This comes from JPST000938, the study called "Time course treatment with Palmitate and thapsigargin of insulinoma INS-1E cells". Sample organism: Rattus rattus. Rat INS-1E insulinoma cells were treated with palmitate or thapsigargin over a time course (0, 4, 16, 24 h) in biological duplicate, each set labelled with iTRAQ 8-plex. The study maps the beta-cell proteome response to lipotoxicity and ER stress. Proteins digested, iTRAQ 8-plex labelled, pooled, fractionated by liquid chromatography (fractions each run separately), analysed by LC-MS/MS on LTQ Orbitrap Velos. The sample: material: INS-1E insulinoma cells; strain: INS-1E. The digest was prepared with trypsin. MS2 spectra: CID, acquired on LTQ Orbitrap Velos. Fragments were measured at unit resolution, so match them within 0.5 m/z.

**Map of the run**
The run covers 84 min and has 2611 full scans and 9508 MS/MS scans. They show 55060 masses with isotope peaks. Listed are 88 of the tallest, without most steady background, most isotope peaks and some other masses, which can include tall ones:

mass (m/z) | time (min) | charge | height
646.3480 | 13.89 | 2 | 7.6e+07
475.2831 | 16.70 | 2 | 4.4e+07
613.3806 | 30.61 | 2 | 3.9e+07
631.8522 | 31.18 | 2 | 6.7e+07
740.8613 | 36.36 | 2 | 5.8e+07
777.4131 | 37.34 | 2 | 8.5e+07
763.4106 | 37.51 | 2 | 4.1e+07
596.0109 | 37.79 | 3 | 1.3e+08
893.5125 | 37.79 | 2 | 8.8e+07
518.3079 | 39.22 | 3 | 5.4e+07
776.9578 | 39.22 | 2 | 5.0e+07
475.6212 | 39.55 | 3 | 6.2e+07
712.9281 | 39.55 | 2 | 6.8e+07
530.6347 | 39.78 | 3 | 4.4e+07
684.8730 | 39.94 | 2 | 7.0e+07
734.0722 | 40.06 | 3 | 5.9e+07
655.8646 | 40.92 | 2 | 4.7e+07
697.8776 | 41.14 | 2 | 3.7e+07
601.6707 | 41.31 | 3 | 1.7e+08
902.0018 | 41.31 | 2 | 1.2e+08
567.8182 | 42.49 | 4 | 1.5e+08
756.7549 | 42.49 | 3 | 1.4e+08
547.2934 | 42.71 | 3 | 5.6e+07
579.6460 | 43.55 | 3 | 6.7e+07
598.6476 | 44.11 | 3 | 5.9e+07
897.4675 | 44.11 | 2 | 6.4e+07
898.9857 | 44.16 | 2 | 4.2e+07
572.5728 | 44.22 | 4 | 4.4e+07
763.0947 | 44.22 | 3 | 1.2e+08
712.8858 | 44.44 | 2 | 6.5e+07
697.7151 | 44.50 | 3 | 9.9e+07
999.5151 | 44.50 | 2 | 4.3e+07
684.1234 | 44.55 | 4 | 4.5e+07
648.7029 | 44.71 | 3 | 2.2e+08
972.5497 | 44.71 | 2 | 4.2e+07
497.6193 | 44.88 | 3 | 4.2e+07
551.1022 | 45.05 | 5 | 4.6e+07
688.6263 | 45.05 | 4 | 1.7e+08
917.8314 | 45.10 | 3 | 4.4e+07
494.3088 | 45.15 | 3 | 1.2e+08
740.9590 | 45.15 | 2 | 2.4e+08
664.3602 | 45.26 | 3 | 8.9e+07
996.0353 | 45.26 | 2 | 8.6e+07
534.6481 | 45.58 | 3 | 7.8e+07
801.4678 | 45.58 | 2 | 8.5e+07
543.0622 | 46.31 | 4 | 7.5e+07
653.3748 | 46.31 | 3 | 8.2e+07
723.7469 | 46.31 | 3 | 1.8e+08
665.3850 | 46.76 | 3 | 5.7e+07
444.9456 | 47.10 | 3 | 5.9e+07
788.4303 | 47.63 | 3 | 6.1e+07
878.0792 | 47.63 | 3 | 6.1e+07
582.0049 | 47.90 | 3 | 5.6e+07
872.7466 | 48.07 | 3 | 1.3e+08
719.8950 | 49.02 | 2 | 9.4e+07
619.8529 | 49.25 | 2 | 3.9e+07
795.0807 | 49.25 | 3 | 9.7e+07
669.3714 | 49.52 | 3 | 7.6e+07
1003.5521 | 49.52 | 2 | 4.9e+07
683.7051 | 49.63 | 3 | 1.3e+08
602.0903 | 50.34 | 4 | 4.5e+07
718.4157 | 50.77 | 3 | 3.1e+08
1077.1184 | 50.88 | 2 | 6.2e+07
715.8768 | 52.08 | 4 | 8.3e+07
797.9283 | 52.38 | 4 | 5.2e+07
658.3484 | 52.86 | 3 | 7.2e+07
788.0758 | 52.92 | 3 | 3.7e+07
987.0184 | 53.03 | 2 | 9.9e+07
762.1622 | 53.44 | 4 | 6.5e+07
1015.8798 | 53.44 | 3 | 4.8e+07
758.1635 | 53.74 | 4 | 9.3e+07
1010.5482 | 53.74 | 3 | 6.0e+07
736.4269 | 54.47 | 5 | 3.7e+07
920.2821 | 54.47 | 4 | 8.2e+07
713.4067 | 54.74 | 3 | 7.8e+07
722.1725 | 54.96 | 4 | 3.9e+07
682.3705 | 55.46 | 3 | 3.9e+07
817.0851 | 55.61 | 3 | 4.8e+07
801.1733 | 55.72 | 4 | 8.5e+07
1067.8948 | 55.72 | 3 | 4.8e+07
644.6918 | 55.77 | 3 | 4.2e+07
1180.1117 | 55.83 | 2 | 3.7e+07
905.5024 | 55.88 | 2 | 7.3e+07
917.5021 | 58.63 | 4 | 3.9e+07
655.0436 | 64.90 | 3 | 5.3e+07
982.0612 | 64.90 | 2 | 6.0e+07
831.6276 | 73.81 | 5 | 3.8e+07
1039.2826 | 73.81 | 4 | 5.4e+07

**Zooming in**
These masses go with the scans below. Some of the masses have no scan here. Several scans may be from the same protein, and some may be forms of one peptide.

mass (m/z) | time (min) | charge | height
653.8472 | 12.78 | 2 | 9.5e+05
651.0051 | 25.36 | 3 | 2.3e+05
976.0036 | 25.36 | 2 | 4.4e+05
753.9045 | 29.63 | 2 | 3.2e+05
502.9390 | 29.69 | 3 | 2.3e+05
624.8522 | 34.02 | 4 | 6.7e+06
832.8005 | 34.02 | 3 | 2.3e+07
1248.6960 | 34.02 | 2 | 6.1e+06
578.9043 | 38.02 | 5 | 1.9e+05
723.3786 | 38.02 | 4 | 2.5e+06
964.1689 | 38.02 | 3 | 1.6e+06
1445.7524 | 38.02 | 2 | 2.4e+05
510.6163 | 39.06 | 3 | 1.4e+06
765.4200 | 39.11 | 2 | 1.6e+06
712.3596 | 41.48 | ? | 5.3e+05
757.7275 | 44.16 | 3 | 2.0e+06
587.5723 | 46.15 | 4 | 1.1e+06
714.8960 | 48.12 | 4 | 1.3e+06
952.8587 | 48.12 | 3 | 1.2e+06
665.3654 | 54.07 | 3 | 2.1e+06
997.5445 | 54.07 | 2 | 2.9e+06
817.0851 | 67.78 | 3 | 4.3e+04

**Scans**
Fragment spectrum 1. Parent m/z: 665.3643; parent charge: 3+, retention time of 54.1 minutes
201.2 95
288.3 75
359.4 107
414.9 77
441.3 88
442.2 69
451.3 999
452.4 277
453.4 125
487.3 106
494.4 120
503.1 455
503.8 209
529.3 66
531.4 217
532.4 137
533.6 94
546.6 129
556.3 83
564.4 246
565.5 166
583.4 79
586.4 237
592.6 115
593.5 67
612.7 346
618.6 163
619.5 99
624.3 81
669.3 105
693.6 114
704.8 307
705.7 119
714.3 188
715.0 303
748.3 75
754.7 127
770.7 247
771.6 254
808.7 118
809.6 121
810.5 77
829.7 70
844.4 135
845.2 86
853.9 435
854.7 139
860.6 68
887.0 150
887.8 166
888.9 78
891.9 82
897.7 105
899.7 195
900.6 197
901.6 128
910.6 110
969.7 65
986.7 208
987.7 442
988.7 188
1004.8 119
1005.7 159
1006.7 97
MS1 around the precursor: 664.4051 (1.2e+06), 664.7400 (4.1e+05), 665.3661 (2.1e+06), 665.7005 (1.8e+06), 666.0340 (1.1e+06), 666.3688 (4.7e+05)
Matches: {"(+304.21)-W(+31.99)TTEEQLLAVQAIR": 0.35}
Protein: REST corepressor 1 (Rcor1, M0R3J8, Rattus norvegicus), if the peptide is right
Ion assignments: 288.3 is y2 | 359.4 is y3 | 487.3 is y4 | 586.4 is y5 | 770.7 is y7 | 624.3 is b2 | 612.7 is b7++ | 704.8 is b9++ | 754.7 is b10++ | 853.9 is b12++ | 910.6 is b13++

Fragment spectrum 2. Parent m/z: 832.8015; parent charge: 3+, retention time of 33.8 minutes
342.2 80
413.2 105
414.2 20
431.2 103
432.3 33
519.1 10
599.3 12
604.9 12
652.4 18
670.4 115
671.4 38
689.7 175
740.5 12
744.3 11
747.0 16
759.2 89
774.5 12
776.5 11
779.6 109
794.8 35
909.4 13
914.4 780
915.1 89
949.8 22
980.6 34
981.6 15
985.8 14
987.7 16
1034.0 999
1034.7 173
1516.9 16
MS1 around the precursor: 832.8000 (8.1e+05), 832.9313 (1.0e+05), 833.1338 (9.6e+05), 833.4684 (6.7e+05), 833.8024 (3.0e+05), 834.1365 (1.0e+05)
Matches: {"(+42.01)-SETAPAAPAAAPPAEK(+304.21)APAK(+304.21)": 0.90}
Protein: H1.2 linker histone, cluster member (H1f2, A0A0G2K654, Rattus norvegicus)
Ion assignments: 1516.9 is y9 | 759.2 is y9++ | 794.8 is y10++ | 914.4 is y13++ | 949.8 is y14++ | 1034.0 is y16++ | 689.7 is y16+++ | 431.2 is b4 | 599.3 is b6 | 670.4 is b7 | 909.4 is b10 | 980.6 is b11 | 342.2 is b3-H2O | 413.2 is b4-H2O | 414.2 is b4-H2O 13C | 432.3 is b4 13C | 671.4 is b7 13C | 981.6 is b11 13C

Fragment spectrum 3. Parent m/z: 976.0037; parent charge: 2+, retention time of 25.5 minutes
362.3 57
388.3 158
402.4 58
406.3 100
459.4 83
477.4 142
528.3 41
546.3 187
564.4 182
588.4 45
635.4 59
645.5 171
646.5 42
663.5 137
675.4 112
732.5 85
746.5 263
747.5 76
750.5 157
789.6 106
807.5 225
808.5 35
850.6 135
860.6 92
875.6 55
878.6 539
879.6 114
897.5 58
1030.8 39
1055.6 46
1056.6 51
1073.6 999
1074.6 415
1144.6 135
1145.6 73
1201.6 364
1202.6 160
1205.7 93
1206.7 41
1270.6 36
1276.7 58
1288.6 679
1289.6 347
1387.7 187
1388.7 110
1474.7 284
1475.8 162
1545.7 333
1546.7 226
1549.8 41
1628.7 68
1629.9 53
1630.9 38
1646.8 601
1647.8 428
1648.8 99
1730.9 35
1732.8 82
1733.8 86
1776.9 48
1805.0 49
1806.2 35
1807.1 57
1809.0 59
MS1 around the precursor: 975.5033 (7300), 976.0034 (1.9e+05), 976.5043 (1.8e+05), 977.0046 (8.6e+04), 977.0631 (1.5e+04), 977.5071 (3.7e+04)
Matches: {"(+304.21)-TASVSGAPTEASGEQVR": 0.99}
Protein: Centrosomal protein 170B (Cep170b, D4A1G8, Rattus norvegicus)
Ion assignments: 402.4 is y3 | 588.4 is y5 | 675.4 is y6 | 746.5 is y7 | 875.6 is y8 | 1073.6 is y10 | 1144.6 is y11 | 1201.6 is y12 | 1288.6 is y13 | 1387.7 is y14 | 1474.7 is y15 | 1545.7 is y16 | 406.3 is b1 | 477.4 is b2 | 564.4 is b3 | 663.5 is b4 | 750.5 is b5 | 807.5 is b6 | 878.6 is b7 | 1205.7 is b10 | 1276.7 is b11 | 1549.8 is b14 | 1776.9 is b16 | 1055.6 is y10-H2O | 1056.6 is y10-NH3 | 528.3 is y10-H2O++ | 1270.6 is y13-H2O | 459.4 is b2-H2O | 546.3 is b3-H2O | 645.5 is b4-H2O | 732.5 is b5-H2O | 789.6 is b6-H2O | 860.6 is b7-H2O | 635.4 is a4 | 850.6 is a7 | 646.5 is b4-H2O 13C | 747.5 is y7 13C | 808.5 is b6 13C | 879.6 is b7 13C | 1074.6 is y10 13C | 1145.6 is y11 13C | 1202.6 is y12 13C | 1206.7 is b10 13C | 1289.6 is y13 13C | 1388.7 is y14 13C | 1475.8 is y15 13C | 1546.7 is y16 13C

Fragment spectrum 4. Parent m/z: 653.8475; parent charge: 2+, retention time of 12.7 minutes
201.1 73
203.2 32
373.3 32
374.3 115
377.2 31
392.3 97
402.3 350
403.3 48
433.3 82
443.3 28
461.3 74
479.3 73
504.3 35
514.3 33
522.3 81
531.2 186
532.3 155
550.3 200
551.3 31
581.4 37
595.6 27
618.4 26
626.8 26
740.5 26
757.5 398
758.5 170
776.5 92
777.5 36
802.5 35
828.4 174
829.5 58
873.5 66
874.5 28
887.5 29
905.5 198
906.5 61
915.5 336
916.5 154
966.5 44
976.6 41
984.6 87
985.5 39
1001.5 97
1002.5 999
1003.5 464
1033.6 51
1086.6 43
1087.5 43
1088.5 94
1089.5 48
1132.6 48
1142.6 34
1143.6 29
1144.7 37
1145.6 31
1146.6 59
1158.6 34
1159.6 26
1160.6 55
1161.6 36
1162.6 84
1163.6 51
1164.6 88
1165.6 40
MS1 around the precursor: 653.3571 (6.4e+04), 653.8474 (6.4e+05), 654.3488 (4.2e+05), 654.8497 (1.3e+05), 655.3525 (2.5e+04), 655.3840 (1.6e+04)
Matches: {"(+304.21)-SSAPEEAGVR": 0.99}
Protein: C2CD2-like (C2cd2l, F7EUW3, Rattus norvegicus)
Ion assignments: 402.3 is y4 | 531.2 is y5 | 757.5 is y7 | 828.4 is y8 | 915.5 is y9 | 392.3 is b1 | 479.3 is b2 | 550.3 is b3 | 776.5 is b5 | 905.5 is b6 | 976.6 is b7 | 1033.6 is b8 | 1132.6 is b9 | 514.3 is y5-NH3 | 461.3 is b2-H2O | 887.5 is b6-H2O | 522.3 is a3 | 403.3 is y4 13C | 551.3 is b3 13C | 777.5 is b5 13C | 829.5 is y8 13C | 906.5 is b6 13C | 916.5 is y9 13C

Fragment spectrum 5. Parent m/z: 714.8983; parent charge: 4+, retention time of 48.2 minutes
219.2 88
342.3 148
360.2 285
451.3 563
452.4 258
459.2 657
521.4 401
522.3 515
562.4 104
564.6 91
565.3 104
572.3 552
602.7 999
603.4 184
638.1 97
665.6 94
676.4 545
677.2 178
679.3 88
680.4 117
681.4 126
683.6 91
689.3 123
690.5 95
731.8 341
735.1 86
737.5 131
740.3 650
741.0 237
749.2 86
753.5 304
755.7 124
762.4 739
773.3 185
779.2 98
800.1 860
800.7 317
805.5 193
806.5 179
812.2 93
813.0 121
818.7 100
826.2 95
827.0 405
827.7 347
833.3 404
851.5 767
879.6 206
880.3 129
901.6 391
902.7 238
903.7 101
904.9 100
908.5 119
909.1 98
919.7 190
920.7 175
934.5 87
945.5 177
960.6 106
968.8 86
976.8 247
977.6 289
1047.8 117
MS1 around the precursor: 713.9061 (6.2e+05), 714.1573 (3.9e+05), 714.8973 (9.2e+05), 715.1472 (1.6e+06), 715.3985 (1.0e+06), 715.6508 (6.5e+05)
Matches: {"(+42.01)-TSEVIEDEK(+304.21)QFYSK(+304.21)AK(+304.21)": 0.99}
Protein: N-terminal Xaa-Pro-Lys N-methyltransferase 1 (Ntmt1, Q5BJX0, Rattus norvegicus)
Ion assignments: 451.3 is y1 | 522.3 is y2 | 521.4 is y4++ | 676.4 is y6++ | 762.4 is y11+++ | 800.1 is y12+++ | 833.3 is y13+++ | 360.2 is b3 | 459.2 is b4 | 572.3 is b5 | 945.5 is b8 | 689.3 is b9++ | 753.5 is b10++ | 827.0 is b11++ | 908.5 is b12++

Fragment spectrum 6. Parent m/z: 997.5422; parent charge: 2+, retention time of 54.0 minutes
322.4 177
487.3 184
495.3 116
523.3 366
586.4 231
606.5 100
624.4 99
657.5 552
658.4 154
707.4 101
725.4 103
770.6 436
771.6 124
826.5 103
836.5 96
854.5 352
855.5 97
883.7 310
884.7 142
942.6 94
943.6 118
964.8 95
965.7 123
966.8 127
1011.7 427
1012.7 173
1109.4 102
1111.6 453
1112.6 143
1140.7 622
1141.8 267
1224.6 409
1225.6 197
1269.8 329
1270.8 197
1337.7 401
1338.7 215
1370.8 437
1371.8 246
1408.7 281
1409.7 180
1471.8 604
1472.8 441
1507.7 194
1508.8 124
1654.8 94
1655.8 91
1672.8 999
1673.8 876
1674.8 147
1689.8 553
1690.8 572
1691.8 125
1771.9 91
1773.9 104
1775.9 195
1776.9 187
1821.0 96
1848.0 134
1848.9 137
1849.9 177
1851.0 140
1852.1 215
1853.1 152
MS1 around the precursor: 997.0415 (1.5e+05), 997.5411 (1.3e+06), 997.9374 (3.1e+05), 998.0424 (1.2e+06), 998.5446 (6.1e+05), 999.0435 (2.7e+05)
Matches: {"(+304.21)-W(+31.99)TTEEQLLAVQAIR": 0.90}
Protein: REST corepressor 1 (Rcor1, M0R3J8, Rattus norvegicus)
Ion assignments: 487.3 is y4 | 586.4 is y5 | 657.5 is y6 | 770.6 is y7 | 883.7 is y8 | 1011.7 is y9 | 1140.7 is y10 | 1269.8 is y11 | 1370.8 is y12 | 1471.8 is y13 | 523.3 is b1 | 624.4 is b2 | 725.4 is b3 | 854.5 is b4 | 1111.6 is b6 | 1224.6 is b7 | 1337.7 is b8 | 1408.7 is b9 | 1507.7 is b10 | 606.5 is b2-H2O | 707.4 is b3-H2O | 836.5 is b4-H2O | 495.3 is a1 | 826.5 is a4 | 658.4 is y6 13C | 771.6 is y7 13C | 855.5 is b4 13C | 884.7 is y8 13C | 1012.7 is y9 13C | 1112.6 is b6 13C | 1141.8 is y10 13C | 1225.6 is b7 13C | 1270.8 is y11 13C | 1338.7 is b8 13C | 1371.8 is y12 13C | 1409.7 is b9 13C | 1472.8 is y13 13C | 1508.8 is b10 13C

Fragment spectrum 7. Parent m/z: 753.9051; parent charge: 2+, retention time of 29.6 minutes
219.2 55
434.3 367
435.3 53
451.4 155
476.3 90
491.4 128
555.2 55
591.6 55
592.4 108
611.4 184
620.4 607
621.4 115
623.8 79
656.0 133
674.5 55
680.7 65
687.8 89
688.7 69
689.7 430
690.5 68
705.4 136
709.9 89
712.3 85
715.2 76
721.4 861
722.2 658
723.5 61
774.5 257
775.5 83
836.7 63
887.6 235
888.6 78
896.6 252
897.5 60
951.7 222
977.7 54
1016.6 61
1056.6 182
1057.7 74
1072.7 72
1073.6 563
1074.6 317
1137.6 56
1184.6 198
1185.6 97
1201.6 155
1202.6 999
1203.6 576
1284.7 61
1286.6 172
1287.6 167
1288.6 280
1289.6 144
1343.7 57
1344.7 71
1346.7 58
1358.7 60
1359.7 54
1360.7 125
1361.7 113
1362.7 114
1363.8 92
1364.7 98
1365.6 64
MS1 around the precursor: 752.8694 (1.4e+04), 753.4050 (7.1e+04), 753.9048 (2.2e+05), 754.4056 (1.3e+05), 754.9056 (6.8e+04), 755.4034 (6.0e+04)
Matches: {"(+304.21)-EGEIYC(+57.02)K(+304.21)": 0.99}
Protein: Cysteine and glycine-rich protein 2 (Csrp2, Q62908, Rattus norvegicus)
Ion assignments: 451.4 is y1 | 611.4 is y2 | 774.5 is y3 | 887.6 is y4 | 1016.6 is y5 | 1073.6 is y6 | 434.3 is b1 | 491.4 is b2 | 620.4 is b3 | 896.6 is b5 | 1056.6 is b6 | 592.4 is a3 | 705.4 is a4 | 435.3 is b1 13C | 621.4 is b3 13C | 775.5 is y3 13C | 888.6 is y4 13C | 897.5 is b5 13C | 1057.7 is b6 13C | 1074.6 is y6 13C

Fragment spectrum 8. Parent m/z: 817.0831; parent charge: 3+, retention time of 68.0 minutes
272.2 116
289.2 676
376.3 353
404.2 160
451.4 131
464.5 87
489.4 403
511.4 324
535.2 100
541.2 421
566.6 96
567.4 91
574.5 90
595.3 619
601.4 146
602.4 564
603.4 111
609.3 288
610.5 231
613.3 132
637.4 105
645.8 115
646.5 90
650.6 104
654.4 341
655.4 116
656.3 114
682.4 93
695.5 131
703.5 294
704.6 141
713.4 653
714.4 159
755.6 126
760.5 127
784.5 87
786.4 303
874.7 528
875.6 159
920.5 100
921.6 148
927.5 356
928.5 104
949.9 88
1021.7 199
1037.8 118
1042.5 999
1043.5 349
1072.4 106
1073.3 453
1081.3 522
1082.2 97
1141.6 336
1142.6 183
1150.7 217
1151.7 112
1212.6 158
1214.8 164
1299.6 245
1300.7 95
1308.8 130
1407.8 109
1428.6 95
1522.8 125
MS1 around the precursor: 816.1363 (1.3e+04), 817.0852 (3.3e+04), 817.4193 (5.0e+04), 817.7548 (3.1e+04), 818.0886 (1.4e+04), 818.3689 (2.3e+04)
Matches: {"(+304.21)-ALLTGNFESAVDLC(+57.02)LHDNR": 0.99}
Protein: Protein transport protein Sec31A (Sec31a, Q9Z2Q1, Rattus norvegicus)
Ion assignments: 289.2 is y2 | 404.2 is y3 | 541.2 is y4 | 654.4 is y5 | 927.5 is y7 | 464.5 is y7++ | 1042.5 is y8 | 1141.6 is y9 | 1212.6 is y10 | 1299.6 is y11 | 650.6 is y11++ | 1428.6 is y12 | 1037.8 is y18++ | 376.3 is b1 | 489.4 is b2 | 602.4 is b3 | 703.5 is b4 | 760.5 is b5 | 874.7 is b6 | 1021.7 is b7 | 511.4 is b7++ | 1150.7 is b8 | 1308.8 is b10 | 1407.8 is b11 | 1522.8 is b12 | 1081.3 is b17++ | 272.2 is y2-NH3 | 695.5 is b11-H2O++ | 574.5 is a3 | 603.4 is b3 13C | 655.4 is y5 13C | 875.6 is b6 13C | 928.5 is y7 13C | 1043.5 is y8 13C | 1142.6 is y9 13C | 1151.7 is b8 13C | 1300.7 is y11 13C

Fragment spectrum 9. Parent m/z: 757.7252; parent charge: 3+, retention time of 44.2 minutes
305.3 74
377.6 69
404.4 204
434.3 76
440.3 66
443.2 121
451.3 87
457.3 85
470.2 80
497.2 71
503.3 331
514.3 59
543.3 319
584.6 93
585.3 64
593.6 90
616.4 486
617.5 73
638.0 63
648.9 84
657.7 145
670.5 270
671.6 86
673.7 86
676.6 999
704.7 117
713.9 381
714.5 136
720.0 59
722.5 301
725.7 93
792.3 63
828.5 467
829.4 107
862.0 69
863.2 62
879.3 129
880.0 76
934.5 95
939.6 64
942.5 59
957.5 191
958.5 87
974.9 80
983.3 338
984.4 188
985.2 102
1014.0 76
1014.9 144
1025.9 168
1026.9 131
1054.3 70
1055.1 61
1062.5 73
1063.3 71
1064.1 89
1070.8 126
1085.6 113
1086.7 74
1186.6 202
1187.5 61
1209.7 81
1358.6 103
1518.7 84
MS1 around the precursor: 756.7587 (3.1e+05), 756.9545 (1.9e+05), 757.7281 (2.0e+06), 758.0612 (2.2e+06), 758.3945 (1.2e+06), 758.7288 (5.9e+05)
Matches: {"(+304.21)-VVLHC(+57.02)GDTQESARGPDIL": 0.99}
Protein: Tsukushi (Tsku, Q6QMY6, Rattus norvegicus)
Ion assignments: 514.3 is y5 | 670.5 is y6 | 828.5 is y8 | 957.5 is y9 | 1358.6 is y13 | 1518.7 is y14 | 934.5 is y17++ | 404.4 is b1 | 503.3 is b2 | 616.4 is b3 | 657.7 is b9++ | 722.5 is b10++ | 879.3 is b13++ | 1014.0 is b16++ | 676.6 is b16+++ | 1070.8 is b17++ | 939.6 is y9-H2O | 470.2 is y9-H2O++ | 648.9 is b9-H2O++ | 942.5 is a6 | 457.3 is y4 or b5++ | 543.3 is y10++ or b7++ | 1085.6 is y10 or b7 | 1186.6 is y11 or b8 | 617.5 is b3 13C | 671.6 is y6 13C | 829.4 is y8 13C | 958.5 is y9 13C

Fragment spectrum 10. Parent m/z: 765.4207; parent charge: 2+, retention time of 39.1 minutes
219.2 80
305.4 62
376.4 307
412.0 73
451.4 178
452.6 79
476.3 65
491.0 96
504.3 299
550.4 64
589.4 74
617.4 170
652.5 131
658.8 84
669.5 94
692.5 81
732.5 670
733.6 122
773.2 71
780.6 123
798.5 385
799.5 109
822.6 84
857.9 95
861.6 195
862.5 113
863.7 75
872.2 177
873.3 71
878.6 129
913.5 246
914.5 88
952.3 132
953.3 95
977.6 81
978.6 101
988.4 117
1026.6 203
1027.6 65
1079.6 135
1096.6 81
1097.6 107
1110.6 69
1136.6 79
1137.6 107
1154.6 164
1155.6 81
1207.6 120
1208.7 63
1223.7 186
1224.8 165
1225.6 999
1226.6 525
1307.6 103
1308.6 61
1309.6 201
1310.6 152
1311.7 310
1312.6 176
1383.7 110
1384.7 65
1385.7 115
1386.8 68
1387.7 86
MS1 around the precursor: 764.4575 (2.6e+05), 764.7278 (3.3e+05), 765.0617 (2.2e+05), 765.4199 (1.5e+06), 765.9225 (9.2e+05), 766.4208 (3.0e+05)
Matches: {"(+304.21)-AQLDEW(+31.99)K(+304.21)": 0.90}
Protein: RNA-binding protein 25 (Rbm25, A0A8I6GMR5, Rattus norvegicus)
Ion assignments: 451.4 is y1 | 669.5 is y2 | 798.5 is y3 | 913.5 is y4 | 1026.6 is y5 | 1154.6 is y6 | 376.4 is b1 | 504.3 is b2 | 617.4 is b3 | 732.5 is b4 | 861.6 is b5 | 1079.6 is b6 | 652.5 is y2-NH3 | 780.6 is y3-H2O | 1136.6 is y6-H2O | 476.3 is a2 | 589.4 is a3 | 733.6 is b4 13C | 799.5 is y3 13C | 862.5 is b5 13C | 914.5 is y4 13C | 1027.6 is y5 13C | 1155.6 is y6 13C

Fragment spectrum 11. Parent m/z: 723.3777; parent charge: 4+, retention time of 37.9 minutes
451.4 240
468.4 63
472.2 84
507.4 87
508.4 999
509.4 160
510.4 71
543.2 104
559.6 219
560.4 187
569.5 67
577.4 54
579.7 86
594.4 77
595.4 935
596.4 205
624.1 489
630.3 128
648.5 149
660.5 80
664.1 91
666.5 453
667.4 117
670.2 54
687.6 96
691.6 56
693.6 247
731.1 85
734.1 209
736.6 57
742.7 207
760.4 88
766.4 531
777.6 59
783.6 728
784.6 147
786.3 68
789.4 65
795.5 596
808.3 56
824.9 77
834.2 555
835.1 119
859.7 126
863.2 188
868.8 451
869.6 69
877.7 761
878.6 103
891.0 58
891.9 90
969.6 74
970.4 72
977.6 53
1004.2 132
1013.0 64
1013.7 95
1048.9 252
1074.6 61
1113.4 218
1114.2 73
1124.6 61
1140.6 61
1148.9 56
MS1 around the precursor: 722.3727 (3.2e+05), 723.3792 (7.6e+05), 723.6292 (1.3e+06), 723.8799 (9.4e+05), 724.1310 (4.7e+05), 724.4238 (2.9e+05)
Matches: {"(+304.21)-RQDSDLVQYGVTSPSSAEASGK(+304.21)": 0.99}
Protein: Chromobox 8 (Cbx8, A6HL67, Rattus norvegicus)
Ion assignments: 451.4 is y1 | 508.4 is y2 | 595.4 is y3 | 666.5 is y4 | 795.5 is y5 | 569.5 is y9++ | 624.1 is b8++ | 734.1 is b10++ | 783.6 is b11++ | 834.2 is b12++ | 877.7 is b13++ | 969.6 is b15++ | 1013.0 is b16++ | 1048.9 is b17++ | 1113.4 is b18++ | 577.4 is y3-H2O | 648.5 is y4-H2O | 1004.2 is b16-H2O++ | 509.4 is y2 13C | 596.4 is y3 13C | 667.4 is y4 13C

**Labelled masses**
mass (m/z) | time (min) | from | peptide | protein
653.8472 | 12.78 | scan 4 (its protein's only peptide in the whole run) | (+304.21)-SSAPEEAGVR | C2cd2l (rests on one peptide)
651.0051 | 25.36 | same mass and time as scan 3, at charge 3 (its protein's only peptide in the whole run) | (+304.21)-TASVSGAPTEASGEQVR | Cep170b (rests on one peptide)
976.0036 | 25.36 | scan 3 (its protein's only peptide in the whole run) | (+304.21)-TASVSGAPTEASGEQVR | Cep170b (rests on one peptide)
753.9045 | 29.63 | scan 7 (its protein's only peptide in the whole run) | (+304.21)-EGEIYC(+57.02)K(+304.21) | Csrp2 (rests on one peptide)
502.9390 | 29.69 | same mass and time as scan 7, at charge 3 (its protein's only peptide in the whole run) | (+304.21)-EGEIYC(+57.02)K(+304.21) | Csrp2 (rests on one peptide)
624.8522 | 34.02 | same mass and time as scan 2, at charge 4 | (+42.01)-SETAPAAPAAAPPAEK(+304.21)APAK(+304.21) | H1f2
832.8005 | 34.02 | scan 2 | (+42.01)-SETAPAAPAAAPPAEK(+304.21)APAK(+304.21) | H1f2
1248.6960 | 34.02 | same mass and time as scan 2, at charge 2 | (+42.01)-SETAPAAPAAAPPAEK(+304.21)APAK(+304.21) | H1f2
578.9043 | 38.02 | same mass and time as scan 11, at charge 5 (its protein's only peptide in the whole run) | (+304.21)-RQDSDLVQYGVTSPSSAEASGK(+304.21) | Cbx8 (rests on one peptide)
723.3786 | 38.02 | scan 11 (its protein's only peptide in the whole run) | (+304.21)-RQDSDLVQYGVTSPSSAEASGK(+304.21) | Cbx8 (rests on one peptide)
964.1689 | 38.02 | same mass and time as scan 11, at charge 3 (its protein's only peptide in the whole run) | (+304.21)-RQDSDLVQYGVTSPSSAEASGK(+304.21) | Cbx8 (rests on one peptide)
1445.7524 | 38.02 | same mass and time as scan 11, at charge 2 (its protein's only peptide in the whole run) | (+304.21)-RQDSDLVQYGVTSPSSAEASGK(+304.21) | Cbx8 (rests on one peptide)
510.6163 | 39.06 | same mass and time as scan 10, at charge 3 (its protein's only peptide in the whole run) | (+304.21)-AQLDEW(+31.99)K(+304.21) | Rbm25 (rests on one peptide)
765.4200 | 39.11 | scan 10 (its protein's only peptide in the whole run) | (+304.21)-AQLDEW(+31.99)K(+304.21) | Rbm25 (rests on one peptide)
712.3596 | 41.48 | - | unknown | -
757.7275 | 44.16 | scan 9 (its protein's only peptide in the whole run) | (+304.21)-VVLHC(+57.02)GDTQESARGPDIL | Tsku (rests on one peptide)
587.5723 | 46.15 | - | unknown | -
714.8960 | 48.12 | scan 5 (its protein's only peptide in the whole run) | (+42.01)-TSEVIEDEK(+304.21)QFYSK(+304.21)AK(+304.21) | Ntmt1 (rests on one peptide)
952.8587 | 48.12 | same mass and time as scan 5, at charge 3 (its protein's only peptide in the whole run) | (+42.01)-TSEVIEDEK(+304.21)QFYSK(+304.21)AK(+304.21) | Ntmt1 (rests on one peptide)
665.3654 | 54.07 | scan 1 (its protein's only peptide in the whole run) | (+304.21)-W(+31.99)TTEEQLLAVQAIR (only a guess) | Rcor1, if the peptide is right (rests on one peptide)
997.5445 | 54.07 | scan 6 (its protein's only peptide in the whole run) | (+304.21)-W(+31.99)TTEEQLLAVQAIR | Rcor1 (rests on one peptide)
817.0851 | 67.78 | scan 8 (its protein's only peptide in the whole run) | (+304.21)-ALLTGNFESAVDLC(+57.02)LHDNR | Sec31a (rests on one peptide)